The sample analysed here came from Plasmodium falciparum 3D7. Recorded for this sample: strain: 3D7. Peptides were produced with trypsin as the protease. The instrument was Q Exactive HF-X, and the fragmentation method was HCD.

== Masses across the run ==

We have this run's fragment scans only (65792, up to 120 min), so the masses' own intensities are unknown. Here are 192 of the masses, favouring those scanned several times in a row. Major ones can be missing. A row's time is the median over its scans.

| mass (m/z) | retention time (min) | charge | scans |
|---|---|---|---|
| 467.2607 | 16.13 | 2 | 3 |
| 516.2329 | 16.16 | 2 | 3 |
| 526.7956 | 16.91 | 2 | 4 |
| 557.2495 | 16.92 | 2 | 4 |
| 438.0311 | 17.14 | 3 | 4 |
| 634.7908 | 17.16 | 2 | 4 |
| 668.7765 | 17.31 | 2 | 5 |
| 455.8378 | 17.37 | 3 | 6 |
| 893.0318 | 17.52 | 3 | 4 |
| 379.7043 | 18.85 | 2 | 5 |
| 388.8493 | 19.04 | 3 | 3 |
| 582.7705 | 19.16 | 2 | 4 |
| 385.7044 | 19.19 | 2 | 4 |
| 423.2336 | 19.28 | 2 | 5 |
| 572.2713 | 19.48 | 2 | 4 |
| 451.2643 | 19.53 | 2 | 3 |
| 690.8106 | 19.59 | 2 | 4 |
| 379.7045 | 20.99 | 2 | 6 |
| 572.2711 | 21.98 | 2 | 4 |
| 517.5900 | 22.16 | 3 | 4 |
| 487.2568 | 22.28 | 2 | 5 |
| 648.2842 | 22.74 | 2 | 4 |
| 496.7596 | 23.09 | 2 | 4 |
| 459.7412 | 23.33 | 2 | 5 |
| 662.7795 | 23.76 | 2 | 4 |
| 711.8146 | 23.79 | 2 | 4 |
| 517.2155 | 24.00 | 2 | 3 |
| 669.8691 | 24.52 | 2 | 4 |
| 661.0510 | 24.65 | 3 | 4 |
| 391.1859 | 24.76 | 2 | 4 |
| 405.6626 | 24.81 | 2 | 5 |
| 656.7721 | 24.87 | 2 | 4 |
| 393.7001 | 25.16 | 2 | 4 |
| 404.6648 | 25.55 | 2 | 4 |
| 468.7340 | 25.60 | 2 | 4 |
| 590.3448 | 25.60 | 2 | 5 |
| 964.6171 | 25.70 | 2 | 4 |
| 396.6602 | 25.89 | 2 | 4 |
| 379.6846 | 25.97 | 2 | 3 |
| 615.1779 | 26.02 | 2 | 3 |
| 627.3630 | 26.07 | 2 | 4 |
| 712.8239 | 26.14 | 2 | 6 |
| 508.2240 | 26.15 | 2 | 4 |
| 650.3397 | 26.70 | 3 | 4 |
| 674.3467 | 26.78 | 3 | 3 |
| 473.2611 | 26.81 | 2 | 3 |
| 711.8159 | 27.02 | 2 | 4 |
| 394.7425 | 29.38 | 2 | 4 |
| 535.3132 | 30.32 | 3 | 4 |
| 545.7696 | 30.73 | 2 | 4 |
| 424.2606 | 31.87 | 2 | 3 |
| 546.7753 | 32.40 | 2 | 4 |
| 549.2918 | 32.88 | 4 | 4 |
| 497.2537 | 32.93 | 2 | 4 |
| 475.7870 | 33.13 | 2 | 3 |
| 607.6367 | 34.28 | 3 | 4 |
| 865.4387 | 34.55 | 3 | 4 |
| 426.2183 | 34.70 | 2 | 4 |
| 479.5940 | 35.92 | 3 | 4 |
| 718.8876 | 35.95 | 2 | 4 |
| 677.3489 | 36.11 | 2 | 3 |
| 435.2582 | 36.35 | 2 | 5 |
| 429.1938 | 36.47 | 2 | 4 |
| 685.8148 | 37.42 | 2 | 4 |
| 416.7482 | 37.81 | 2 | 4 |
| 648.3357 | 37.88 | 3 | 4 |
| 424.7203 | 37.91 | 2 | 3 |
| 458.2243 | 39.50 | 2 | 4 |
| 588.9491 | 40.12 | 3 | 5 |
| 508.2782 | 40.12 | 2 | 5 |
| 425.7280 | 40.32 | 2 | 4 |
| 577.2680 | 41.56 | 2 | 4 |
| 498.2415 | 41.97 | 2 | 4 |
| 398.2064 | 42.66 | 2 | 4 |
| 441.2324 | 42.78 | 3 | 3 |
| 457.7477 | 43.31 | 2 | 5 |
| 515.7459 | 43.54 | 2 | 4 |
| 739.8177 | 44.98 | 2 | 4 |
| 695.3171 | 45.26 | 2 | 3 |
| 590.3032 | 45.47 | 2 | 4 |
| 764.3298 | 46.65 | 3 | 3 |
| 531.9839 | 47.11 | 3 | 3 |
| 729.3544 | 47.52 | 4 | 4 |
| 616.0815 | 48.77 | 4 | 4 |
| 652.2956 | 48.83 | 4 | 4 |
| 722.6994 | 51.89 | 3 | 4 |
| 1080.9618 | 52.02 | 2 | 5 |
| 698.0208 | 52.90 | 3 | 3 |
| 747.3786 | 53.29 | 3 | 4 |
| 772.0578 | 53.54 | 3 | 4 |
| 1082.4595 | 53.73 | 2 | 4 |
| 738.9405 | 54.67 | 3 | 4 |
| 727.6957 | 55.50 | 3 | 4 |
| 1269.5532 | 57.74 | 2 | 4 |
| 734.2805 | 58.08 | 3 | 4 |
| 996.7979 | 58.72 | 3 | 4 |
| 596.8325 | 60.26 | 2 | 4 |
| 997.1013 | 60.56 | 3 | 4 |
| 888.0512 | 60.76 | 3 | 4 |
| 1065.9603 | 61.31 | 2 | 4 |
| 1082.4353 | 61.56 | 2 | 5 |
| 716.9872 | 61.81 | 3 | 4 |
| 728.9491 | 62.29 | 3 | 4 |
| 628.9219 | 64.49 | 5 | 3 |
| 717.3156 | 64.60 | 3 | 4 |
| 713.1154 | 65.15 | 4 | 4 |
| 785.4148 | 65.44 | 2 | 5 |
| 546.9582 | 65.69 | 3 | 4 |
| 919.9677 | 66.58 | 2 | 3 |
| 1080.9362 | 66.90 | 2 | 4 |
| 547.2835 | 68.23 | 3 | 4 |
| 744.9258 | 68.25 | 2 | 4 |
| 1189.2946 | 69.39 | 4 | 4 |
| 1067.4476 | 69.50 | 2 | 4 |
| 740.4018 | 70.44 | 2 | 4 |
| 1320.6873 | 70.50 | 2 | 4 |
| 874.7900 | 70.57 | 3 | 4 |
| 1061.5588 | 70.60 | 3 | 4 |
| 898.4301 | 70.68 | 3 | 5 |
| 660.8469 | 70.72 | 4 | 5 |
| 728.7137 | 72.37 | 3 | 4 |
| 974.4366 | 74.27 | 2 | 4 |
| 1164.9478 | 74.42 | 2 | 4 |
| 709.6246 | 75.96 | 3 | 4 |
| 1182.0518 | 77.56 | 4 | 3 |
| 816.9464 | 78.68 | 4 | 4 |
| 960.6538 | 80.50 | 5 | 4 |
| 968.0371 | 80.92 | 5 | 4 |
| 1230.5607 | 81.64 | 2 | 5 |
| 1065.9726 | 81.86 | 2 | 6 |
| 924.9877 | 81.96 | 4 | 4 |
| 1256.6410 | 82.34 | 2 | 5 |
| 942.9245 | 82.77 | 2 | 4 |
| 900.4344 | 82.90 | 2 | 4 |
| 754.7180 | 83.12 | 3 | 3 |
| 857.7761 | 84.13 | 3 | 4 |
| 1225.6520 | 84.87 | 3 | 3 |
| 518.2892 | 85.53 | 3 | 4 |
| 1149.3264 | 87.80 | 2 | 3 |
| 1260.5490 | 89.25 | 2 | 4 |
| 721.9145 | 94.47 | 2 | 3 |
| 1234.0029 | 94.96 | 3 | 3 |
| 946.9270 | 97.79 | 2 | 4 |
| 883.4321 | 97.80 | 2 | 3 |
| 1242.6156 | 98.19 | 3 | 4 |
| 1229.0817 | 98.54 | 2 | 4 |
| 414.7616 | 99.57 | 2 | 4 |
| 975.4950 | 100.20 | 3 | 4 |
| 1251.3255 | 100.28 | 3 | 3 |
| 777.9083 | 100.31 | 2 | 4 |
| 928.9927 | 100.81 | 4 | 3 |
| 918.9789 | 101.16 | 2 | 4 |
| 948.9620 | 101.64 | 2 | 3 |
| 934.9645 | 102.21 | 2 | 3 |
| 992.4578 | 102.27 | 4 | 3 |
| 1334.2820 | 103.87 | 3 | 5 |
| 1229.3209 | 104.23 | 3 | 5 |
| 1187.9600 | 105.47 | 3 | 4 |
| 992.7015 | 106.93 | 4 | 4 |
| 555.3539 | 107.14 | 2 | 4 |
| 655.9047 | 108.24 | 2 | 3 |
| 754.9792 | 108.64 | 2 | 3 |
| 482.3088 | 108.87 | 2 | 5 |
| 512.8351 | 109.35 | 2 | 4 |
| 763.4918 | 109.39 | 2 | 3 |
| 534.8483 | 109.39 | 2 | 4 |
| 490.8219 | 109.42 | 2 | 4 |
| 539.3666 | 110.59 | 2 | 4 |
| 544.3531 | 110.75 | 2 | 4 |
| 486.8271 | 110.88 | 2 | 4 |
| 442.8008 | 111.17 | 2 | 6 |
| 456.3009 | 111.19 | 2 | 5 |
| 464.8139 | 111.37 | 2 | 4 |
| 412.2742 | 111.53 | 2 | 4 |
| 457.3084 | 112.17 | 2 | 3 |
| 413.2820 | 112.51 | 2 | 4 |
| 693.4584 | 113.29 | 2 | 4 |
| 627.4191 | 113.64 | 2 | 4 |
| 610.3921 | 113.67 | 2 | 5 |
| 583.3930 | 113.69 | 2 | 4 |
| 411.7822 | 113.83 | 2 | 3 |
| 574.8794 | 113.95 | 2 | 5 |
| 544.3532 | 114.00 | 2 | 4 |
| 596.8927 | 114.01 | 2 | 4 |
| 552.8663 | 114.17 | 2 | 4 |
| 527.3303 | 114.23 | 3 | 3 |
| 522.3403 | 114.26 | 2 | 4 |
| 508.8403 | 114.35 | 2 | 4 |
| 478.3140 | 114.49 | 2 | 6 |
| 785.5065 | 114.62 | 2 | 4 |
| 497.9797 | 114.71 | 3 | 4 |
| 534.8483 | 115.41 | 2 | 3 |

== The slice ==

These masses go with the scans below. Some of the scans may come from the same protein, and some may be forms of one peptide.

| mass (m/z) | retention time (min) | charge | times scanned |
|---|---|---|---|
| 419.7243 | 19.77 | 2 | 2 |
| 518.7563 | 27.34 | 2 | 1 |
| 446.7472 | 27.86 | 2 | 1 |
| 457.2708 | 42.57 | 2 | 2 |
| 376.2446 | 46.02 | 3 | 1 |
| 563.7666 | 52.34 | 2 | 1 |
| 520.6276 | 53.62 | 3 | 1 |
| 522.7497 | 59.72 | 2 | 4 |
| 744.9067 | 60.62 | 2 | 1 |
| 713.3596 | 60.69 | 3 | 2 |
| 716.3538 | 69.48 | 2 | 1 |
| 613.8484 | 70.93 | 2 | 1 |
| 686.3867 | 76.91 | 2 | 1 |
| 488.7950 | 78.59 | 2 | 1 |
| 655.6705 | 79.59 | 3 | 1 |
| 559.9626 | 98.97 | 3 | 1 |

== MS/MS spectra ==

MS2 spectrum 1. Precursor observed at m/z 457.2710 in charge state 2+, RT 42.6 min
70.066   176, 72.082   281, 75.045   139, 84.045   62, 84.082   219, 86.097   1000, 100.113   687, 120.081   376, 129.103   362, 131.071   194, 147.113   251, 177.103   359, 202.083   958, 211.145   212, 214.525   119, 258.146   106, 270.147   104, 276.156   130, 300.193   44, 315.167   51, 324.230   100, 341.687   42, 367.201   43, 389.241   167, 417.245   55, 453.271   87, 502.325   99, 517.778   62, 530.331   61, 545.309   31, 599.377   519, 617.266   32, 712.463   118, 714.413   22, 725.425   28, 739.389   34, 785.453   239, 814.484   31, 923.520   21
Peaks accounted for: 147.113 y1 | 389.241 y3 | 714.413 y6 | 785.453 y7 | 129.103 y1-H2O | 70.066 immonium P | 84.045 immonium E-H2O | 84.082 immonium K-NH3 | 86.097 immonium L/I
Match: KAPIDEIK
Match confidence: 45%
Runners-up: KAPIDIEK (confidence 10%)

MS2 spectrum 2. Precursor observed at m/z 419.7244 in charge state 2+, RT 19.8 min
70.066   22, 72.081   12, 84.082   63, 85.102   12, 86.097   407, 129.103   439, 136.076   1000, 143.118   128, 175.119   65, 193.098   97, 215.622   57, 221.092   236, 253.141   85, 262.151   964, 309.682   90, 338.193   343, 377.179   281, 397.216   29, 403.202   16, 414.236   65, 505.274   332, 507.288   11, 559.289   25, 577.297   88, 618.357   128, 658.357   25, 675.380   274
Peaks accounted for: 175.119 y1 | 262.151 y2 | 377.179 y3 | 505.274 y4 | 253.141 y4++ | 618.357 y5 | 309.682 y5++ | 675.380 y6 | 338.193 y6++ | 221.092 b2 | 577.297 b5 | 658.357 y6-NH3 | 559.289 b5-H2O | 193.098 a2 | 414.236 internal-GLKD | 84.082 immonium K-NH3 | 86.097 immonium L/I | 136.076 immonium Y
Match: YGLKDSR
Match confidence: 99%

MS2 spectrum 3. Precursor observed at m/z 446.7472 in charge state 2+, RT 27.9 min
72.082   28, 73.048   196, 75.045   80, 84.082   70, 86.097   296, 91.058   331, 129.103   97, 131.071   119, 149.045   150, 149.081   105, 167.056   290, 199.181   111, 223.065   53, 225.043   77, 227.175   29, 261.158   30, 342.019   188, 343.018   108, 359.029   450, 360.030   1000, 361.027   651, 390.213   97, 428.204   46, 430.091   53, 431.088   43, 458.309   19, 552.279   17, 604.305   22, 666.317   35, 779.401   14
Peaks accounted for: 261.158 y2 | 552.279 y4 | 666.317 y5 | 779.401 y6 | 390.213 y6++ | 227.175 b2 | 129.103 y1-H2O | 199.181 a2 | 84.082 immonium K-NH3 | 86.097 immonium L/I
Match: LLNYQNK
Match confidence: 90%

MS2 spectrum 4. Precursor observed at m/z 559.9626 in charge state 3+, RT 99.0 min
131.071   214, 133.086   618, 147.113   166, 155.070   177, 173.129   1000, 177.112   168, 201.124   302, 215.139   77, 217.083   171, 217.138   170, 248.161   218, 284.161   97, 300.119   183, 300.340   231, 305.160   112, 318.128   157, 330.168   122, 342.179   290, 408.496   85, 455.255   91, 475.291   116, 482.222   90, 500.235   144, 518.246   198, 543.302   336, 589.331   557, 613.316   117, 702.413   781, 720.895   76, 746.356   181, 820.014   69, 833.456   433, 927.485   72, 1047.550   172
Peaks accounted for: 147.113 y1 | 248.161 y2 | 475.291 y4 | 589.331 y5 | 702.413 y6 | 833.456 y7 | 1047.550 y9 | 201.124 b2 | 518.246 b5 | 746.356 b7 | 284.161 b3-H2O | 500.235 b5-H2O | 613.316 b6-H2O | 173.129 a2 | 215.139 internal-LT | 217.083 internal-TD | 300.119 internal-TDT-H2O | 318.128 internal-TDT | 330.168 internal-LTD | 342.179 internal-INN
Match: SLTDTIDVMINNITK
Match confidence: 99%

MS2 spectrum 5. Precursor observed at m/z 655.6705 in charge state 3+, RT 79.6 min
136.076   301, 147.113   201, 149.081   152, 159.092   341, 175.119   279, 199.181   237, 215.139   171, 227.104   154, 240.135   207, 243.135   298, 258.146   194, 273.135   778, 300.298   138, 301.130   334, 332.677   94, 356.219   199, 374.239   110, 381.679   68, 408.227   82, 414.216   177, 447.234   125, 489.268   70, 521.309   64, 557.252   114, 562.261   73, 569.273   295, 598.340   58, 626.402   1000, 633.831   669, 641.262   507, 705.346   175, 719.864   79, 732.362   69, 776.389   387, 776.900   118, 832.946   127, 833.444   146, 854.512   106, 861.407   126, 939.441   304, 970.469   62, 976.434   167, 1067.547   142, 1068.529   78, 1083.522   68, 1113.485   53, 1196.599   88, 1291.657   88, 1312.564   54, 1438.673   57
Peaks accounted for: 147.113 y1 | 374.239 y3 | 489.268 y4 | 705.346 y6 | 776.389 y7 | 939.441 y8 | 1067.547 y9 | 1196.599 y10 | 719.864 y12++ | 832.946 y14++ | 301.130 b2 | 414.216 b3 | 258.146 y2-NH3 | 1291.657 y11-H2O | 273.135 a2 | 356.219 internal-IIE | 136.076 immonium Y | 159.092 immonium W | 833.444 y14++ isotope
Match: NWIIEIEKYASEDVQK
Match confidence: 99%

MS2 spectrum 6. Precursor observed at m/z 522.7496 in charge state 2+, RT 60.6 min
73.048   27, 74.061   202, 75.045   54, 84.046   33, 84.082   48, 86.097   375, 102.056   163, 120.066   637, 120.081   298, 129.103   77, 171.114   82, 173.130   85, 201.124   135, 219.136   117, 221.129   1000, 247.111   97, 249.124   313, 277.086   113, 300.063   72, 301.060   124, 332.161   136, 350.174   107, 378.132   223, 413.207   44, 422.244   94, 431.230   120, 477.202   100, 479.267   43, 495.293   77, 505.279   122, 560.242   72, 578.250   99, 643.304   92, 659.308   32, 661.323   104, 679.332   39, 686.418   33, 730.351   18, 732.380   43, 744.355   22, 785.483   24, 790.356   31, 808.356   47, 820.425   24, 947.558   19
Peaks accounted for: -
Match: no peptide assigned

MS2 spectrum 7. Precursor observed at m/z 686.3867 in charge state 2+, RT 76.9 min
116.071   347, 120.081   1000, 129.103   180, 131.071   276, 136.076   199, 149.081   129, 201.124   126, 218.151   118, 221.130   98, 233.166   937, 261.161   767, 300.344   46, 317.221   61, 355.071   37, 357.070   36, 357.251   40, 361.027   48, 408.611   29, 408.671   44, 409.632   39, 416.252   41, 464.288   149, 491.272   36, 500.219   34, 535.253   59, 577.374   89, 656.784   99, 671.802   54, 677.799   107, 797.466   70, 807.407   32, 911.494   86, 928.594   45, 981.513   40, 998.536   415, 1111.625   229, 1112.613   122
Peaks accounted for: 218.151 y2 | 317.221 y3 | 464.288 y4 | 577.374 y5 | 797.466 y7 | 911.494 y8 | 998.536 y9 | 1111.625 y10 | 261.161 b2 | 129.103 y1-H2O | 201.124 y2-NH3 | 981.513 y9-NH3 | 233.166 a2 | 120.081 immonium F | 136.076 immonium Y
Match: FLISNGYIFVAK
Match confidence: 99%

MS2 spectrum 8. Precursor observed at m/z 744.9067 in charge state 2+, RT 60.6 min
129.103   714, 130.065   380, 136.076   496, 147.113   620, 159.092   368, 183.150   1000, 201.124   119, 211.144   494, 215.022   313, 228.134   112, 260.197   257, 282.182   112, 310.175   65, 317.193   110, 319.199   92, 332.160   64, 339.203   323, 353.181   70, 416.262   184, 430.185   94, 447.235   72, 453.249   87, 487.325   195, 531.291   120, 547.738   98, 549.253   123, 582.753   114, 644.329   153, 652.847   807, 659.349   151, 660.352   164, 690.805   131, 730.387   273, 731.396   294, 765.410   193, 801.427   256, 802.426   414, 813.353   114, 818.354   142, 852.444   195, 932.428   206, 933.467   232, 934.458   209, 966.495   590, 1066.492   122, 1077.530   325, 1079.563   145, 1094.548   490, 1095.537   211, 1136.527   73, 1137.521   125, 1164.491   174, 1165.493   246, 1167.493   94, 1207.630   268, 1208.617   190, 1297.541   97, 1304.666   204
Peaks accounted for: 147.113 y1 | 260.197 y2 | 487.325 y4 | 765.410 y6 | 852.444 y7 | 966.495 y8 | 1094.548 y9 | 1207.630 y10 | 652.847 y11++ | 282.182 b3 | 129.103 y1-H2O | 1077.530 y9-NH3 | 644.329 y11-NH3++ | 339.203 internal-PLQ | 453.249 internal-PLQN | 136.076 immonium Y
Match: LAPLQNSYDNIIK
Match confidence: 99%

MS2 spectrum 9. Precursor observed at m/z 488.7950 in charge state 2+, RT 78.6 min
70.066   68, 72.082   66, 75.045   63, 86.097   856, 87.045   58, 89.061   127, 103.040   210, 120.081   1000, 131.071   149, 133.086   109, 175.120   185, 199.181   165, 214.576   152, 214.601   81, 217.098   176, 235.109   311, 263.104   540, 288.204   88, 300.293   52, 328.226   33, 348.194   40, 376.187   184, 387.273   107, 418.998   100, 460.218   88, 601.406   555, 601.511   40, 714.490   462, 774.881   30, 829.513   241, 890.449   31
Peaks accounted for: 175.120 y1 | 288.204 y2 | 387.273 y3 | 601.406 y5 | 714.490 y6 | 829.513 y7 | 263.104 b2 | 376.187 b3 | 235.109 a2 | 348.194 a3 | 328.226 internal-LIT | 72.082 immonium V | 86.097 immonium L/I | 120.081 immonium F
Match: FDLITVLR
Match confidence: 99%

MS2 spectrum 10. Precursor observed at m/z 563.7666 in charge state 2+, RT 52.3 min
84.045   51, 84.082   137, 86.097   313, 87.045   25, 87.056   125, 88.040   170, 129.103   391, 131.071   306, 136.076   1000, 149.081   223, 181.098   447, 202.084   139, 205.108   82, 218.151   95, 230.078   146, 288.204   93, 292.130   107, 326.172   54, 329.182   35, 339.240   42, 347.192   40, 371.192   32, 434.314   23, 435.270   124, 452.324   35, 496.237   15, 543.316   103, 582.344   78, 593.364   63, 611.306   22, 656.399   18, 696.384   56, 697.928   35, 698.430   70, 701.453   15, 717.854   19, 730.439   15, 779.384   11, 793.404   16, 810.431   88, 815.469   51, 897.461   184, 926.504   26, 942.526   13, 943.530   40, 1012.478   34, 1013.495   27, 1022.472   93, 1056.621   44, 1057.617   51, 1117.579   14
Peaks accounted for: 288.204 y2 | 435.270 y3 | 582.344 y4 | 696.384 y5 | 810.431 y6 | 897.461 y7 | 1012.478 y8 | 230.078 b2 | 793.404 y6-NH3 | 87.056 a1 | 202.084 a2 | 86.097 immonium L/I | 88.040 immonium D
Match: NDSNNFFLR
Match confidence: 99%

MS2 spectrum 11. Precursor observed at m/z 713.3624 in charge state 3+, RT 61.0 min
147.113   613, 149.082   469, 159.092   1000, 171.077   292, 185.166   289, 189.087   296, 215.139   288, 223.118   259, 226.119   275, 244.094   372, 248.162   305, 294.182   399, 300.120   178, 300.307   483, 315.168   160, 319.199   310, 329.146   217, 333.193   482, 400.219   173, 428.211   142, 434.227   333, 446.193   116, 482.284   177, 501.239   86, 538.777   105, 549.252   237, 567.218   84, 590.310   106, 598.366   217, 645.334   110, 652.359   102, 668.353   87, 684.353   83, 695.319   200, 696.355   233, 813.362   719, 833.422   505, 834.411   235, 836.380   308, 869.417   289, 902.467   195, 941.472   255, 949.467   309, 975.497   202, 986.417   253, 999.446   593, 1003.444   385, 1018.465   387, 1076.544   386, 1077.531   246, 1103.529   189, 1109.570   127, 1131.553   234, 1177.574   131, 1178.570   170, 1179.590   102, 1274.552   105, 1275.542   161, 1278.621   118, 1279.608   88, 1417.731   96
Peaks accounted for: 147.113 y1 | 333.193 y2 | 833.422 y7 | 1076.544 y9 | 538.777 y9++ | 1417.731 y12 | 975.497 y16++ | 684.353 y17+++ | 189.087 b2 | 446.193 b4 | 836.380 b7 | 949.467 b8 | 1177.574 b10 | 902.467 y15-NH3++ | 171.077 b2-H2O | 300.120 b3-H2O | 159.092 immonium W | 1178.570 b10 isotope
Match: STEQFKDLIDKDGNTLWK
Match confidence: 99%

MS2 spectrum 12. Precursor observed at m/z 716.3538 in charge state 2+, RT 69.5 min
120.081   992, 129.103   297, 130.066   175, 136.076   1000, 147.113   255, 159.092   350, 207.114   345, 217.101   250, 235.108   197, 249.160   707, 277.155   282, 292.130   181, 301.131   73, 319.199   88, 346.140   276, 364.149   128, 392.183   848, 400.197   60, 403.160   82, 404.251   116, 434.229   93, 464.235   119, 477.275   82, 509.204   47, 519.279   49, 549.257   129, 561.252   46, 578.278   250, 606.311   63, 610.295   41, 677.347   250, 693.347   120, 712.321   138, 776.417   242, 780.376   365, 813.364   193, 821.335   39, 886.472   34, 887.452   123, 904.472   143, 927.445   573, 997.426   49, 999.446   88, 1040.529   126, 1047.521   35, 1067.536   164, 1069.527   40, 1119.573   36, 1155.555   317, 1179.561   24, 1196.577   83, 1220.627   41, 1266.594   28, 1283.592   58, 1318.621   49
Peaks accounted for: 147.113 y1 | 404.251 y4 | 519.279 y5 | 606.311 y6 | 693.347 y7 | 780.376 y8 | 927.445 y9 | 1040.529 y10 | 1155.555 y11 | 578.278 y11++ | 1318.621 y12 | 277.155 b2 | 392.183 b3 | 129.103 y1-H2O | 249.160 a2 | 120.081 immonium F | 136.076 immonium Y
Match: LYDIFSSSDSIGK
Match confidence: 99%
Further peaks fit a co-eluting peptide: FSEYQVVNWMK (2+, m/z 715.84): 235.108 b2 | 364.149 b3 | 464.235 y3 | 677.347 y5 | 776.417 y6 | 904.472 y7 | 1067.536 y8 | 1196.577 y9

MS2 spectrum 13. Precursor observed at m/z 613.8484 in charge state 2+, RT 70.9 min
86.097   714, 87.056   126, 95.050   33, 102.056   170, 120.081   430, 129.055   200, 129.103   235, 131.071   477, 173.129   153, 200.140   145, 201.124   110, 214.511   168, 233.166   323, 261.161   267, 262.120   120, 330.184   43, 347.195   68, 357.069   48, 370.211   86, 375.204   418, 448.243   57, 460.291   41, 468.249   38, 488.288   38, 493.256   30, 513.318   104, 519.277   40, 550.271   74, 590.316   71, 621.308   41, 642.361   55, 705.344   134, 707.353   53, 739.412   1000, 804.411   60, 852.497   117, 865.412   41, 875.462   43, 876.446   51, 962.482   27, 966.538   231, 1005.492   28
Peaks accounted for: 513.318 y4 | 642.361 y5 | 739.412 y6 | 370.211 y6++ | 852.497 y7 | 966.538 y8 | 261.161 b2 | 375.204 b3 | 488.288 b4 | 233.166 a2 | 460.291 a4 | 262.120 internal-FN | 468.249 internal-PEIQ | 86.097 immonium L/I | 87.056 immonium N | 102.056 immonium E | 120.081 immonium F
Match: LFNLPEIQPR
Match confidence: 98%
Further peaks fit a co-eluting peptide: TLKGETTTEAVDAATAEK (3+, m/z 612.65): 347.195 y3 | 448.243 y4 | 519.277 y5 | 590.316 y6 | 705.344 y7 | 804.411 y8

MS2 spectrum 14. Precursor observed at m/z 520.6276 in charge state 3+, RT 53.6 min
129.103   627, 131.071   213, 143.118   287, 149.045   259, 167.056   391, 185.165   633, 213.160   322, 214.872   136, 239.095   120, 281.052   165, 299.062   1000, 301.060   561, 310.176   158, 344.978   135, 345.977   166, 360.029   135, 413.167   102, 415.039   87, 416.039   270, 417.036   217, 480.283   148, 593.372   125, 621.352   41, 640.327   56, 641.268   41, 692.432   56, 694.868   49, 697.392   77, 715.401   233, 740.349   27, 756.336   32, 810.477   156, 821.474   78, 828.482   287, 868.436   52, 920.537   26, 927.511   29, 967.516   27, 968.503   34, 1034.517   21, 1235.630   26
Peaks accounted for: 310.176 y2 | 480.283 y4 | 593.372 y5 | 692.432 y6 | 821.474 y7 | 920.537 y8 | 1235.630 y11 | 640.327 b6 | 868.436 b8 | 967.516 b9 | 129.103 y1-H2O
Match: VKPGEEVEVLGIYK
Match confidence: 90%

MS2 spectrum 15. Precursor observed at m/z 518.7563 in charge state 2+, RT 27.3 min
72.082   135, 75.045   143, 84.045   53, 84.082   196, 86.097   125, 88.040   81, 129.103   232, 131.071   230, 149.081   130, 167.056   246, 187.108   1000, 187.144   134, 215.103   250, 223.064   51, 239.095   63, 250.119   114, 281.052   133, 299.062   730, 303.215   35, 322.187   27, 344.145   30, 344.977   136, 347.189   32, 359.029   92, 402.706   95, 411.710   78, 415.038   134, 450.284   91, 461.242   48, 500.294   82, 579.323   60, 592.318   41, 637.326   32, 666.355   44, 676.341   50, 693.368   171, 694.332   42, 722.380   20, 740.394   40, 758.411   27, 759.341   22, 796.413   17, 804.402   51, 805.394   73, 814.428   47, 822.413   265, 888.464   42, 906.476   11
Peaks accounted for: 303.215 y2 | 450.284 y3 | 579.323 y4 | 693.368 y5 | 347.189 y5++ | 822.413 y6 | 411.710 y6++ | 461.242 y7++ | 215.103 b2 | 344.145 b3 | 129.103 y1-H2O | 676.341 y5-NH3 | 804.402 y6-H2O | 805.394 y6-NH3 | 402.706 y6-H2O++ | 88.040 a1 | 187.108 a2 | 72.082 immonium V | 84.045 immonium E-H2O | 84.082 immonium K-NH3
Match: DVENEFRK
Match confidence: 99%

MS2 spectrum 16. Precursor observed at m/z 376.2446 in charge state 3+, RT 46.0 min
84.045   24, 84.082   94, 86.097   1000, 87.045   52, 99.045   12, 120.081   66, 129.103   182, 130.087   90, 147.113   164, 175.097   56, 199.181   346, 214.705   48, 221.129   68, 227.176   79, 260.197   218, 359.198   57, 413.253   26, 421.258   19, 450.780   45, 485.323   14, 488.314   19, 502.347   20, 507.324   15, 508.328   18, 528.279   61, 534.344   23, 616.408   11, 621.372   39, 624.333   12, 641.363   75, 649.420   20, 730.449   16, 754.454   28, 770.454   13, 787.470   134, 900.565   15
Peaks accounted for: 147.113 y1 | 260.197 y2 | 488.314 y4 | 616.408 y5 | 730.449 y6 | 787.470 y7 | 900.565 y8 | 450.780 y8++ | 507.324 y9++ | 227.176 b2 | 129.103 y1-H2O | 130.087 y1-NH3 | 770.454 y7-NH3 | 199.181 a2 | 413.253 internal-IGNK | 84.082 immonium K-NH3 | 86.097 immonium L/I
Match: ILIGNKIDLK
Match confidence: 99%

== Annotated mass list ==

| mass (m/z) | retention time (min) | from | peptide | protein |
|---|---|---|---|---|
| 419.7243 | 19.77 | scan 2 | YGLKDSR | Antigen UB05 (A0A143ZXE4) |
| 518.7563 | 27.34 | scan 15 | DVENEFRK | Serine/arginine-rich splicing factor 1 (Q8I3T5) |
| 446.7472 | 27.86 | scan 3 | LLNYQNK | Sortilin (Q8IKV8) |
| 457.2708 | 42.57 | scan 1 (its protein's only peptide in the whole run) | KAPIDEIK (only a guess) | Plasmodium RESA N-terminal domain-containing protein (A0A143ZZR8), if the peptide is right (rests on one peptide) |
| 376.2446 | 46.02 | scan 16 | ILIGNKIDLK | Ras-related protein Rab-1B (A0A5K1K8H7) |
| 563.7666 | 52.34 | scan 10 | NDSNNFFLR | V-type proton ATPase subunit C (Q8I280) |
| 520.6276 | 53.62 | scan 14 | VKPGEEVEVLGIYK | DNA replication licensing factor MCM2 (Q8ILR7) |
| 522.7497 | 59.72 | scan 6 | no label | - |
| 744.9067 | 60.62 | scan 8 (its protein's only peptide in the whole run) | LAPLQNSYDNIIK | Structural maintenance of chromosomes protein 4 (Q8I413) (rests on one peptide) |
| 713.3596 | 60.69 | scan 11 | STEQFKDLIDKDGNTLWK | V-type proton ATPase subunit C (Q8I280) |
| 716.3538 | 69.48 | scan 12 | LYDIFSSSDSIGK | V-type proton ATPase subunit C (Q8I280) |
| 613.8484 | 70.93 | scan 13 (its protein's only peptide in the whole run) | LFNLPEIQPR | AP2 domain transcription factor AP2-L, putative (Q8IBF6) (rests on one peptide) |
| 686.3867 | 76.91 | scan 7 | FLISNGYIFVAK | Sortilin (Q8IKV8) |
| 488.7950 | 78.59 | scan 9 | FDLITVLR | DNA replication licensing factor MCM2 (Q8ILR7) |
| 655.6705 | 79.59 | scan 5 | NWIIEIEKYASEDVQK | Ras-related protein Rab-1B (A0A5K1K8H7) |
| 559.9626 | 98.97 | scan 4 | SLTDTIDVMINNITK | V-type proton ATPase subunit C (Q8I280) |

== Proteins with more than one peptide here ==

- Scans 3 and 7: 2 peptides of Sortilin (PF3D7_1451800, Q8IKV8). These scans cover residues 172-178 and 292-303 of its 895 residues.
- Scans 4, 10, 11 and 12: 4 peptides of V-type proton ATPase subunit C (PF3D7_0106100, Q8I280). These scans cover residues 121-135, 161-169, 221-238 and 348-360 of its 383 residues.
- Scans 5 and 16: 2 peptides of Ras-related protein Rab-1B (PF3D7_0512600, A0A5K1K8H7). These scans cover residues 101-126 of its 200 residues.
- Scans 9 and 14: 2 peptides of DNA replication licensing factor MCM2 (PF3D7_1417800, Q8ILR7). These scans cover residues 420-433 and 694-701 of its 971 residues.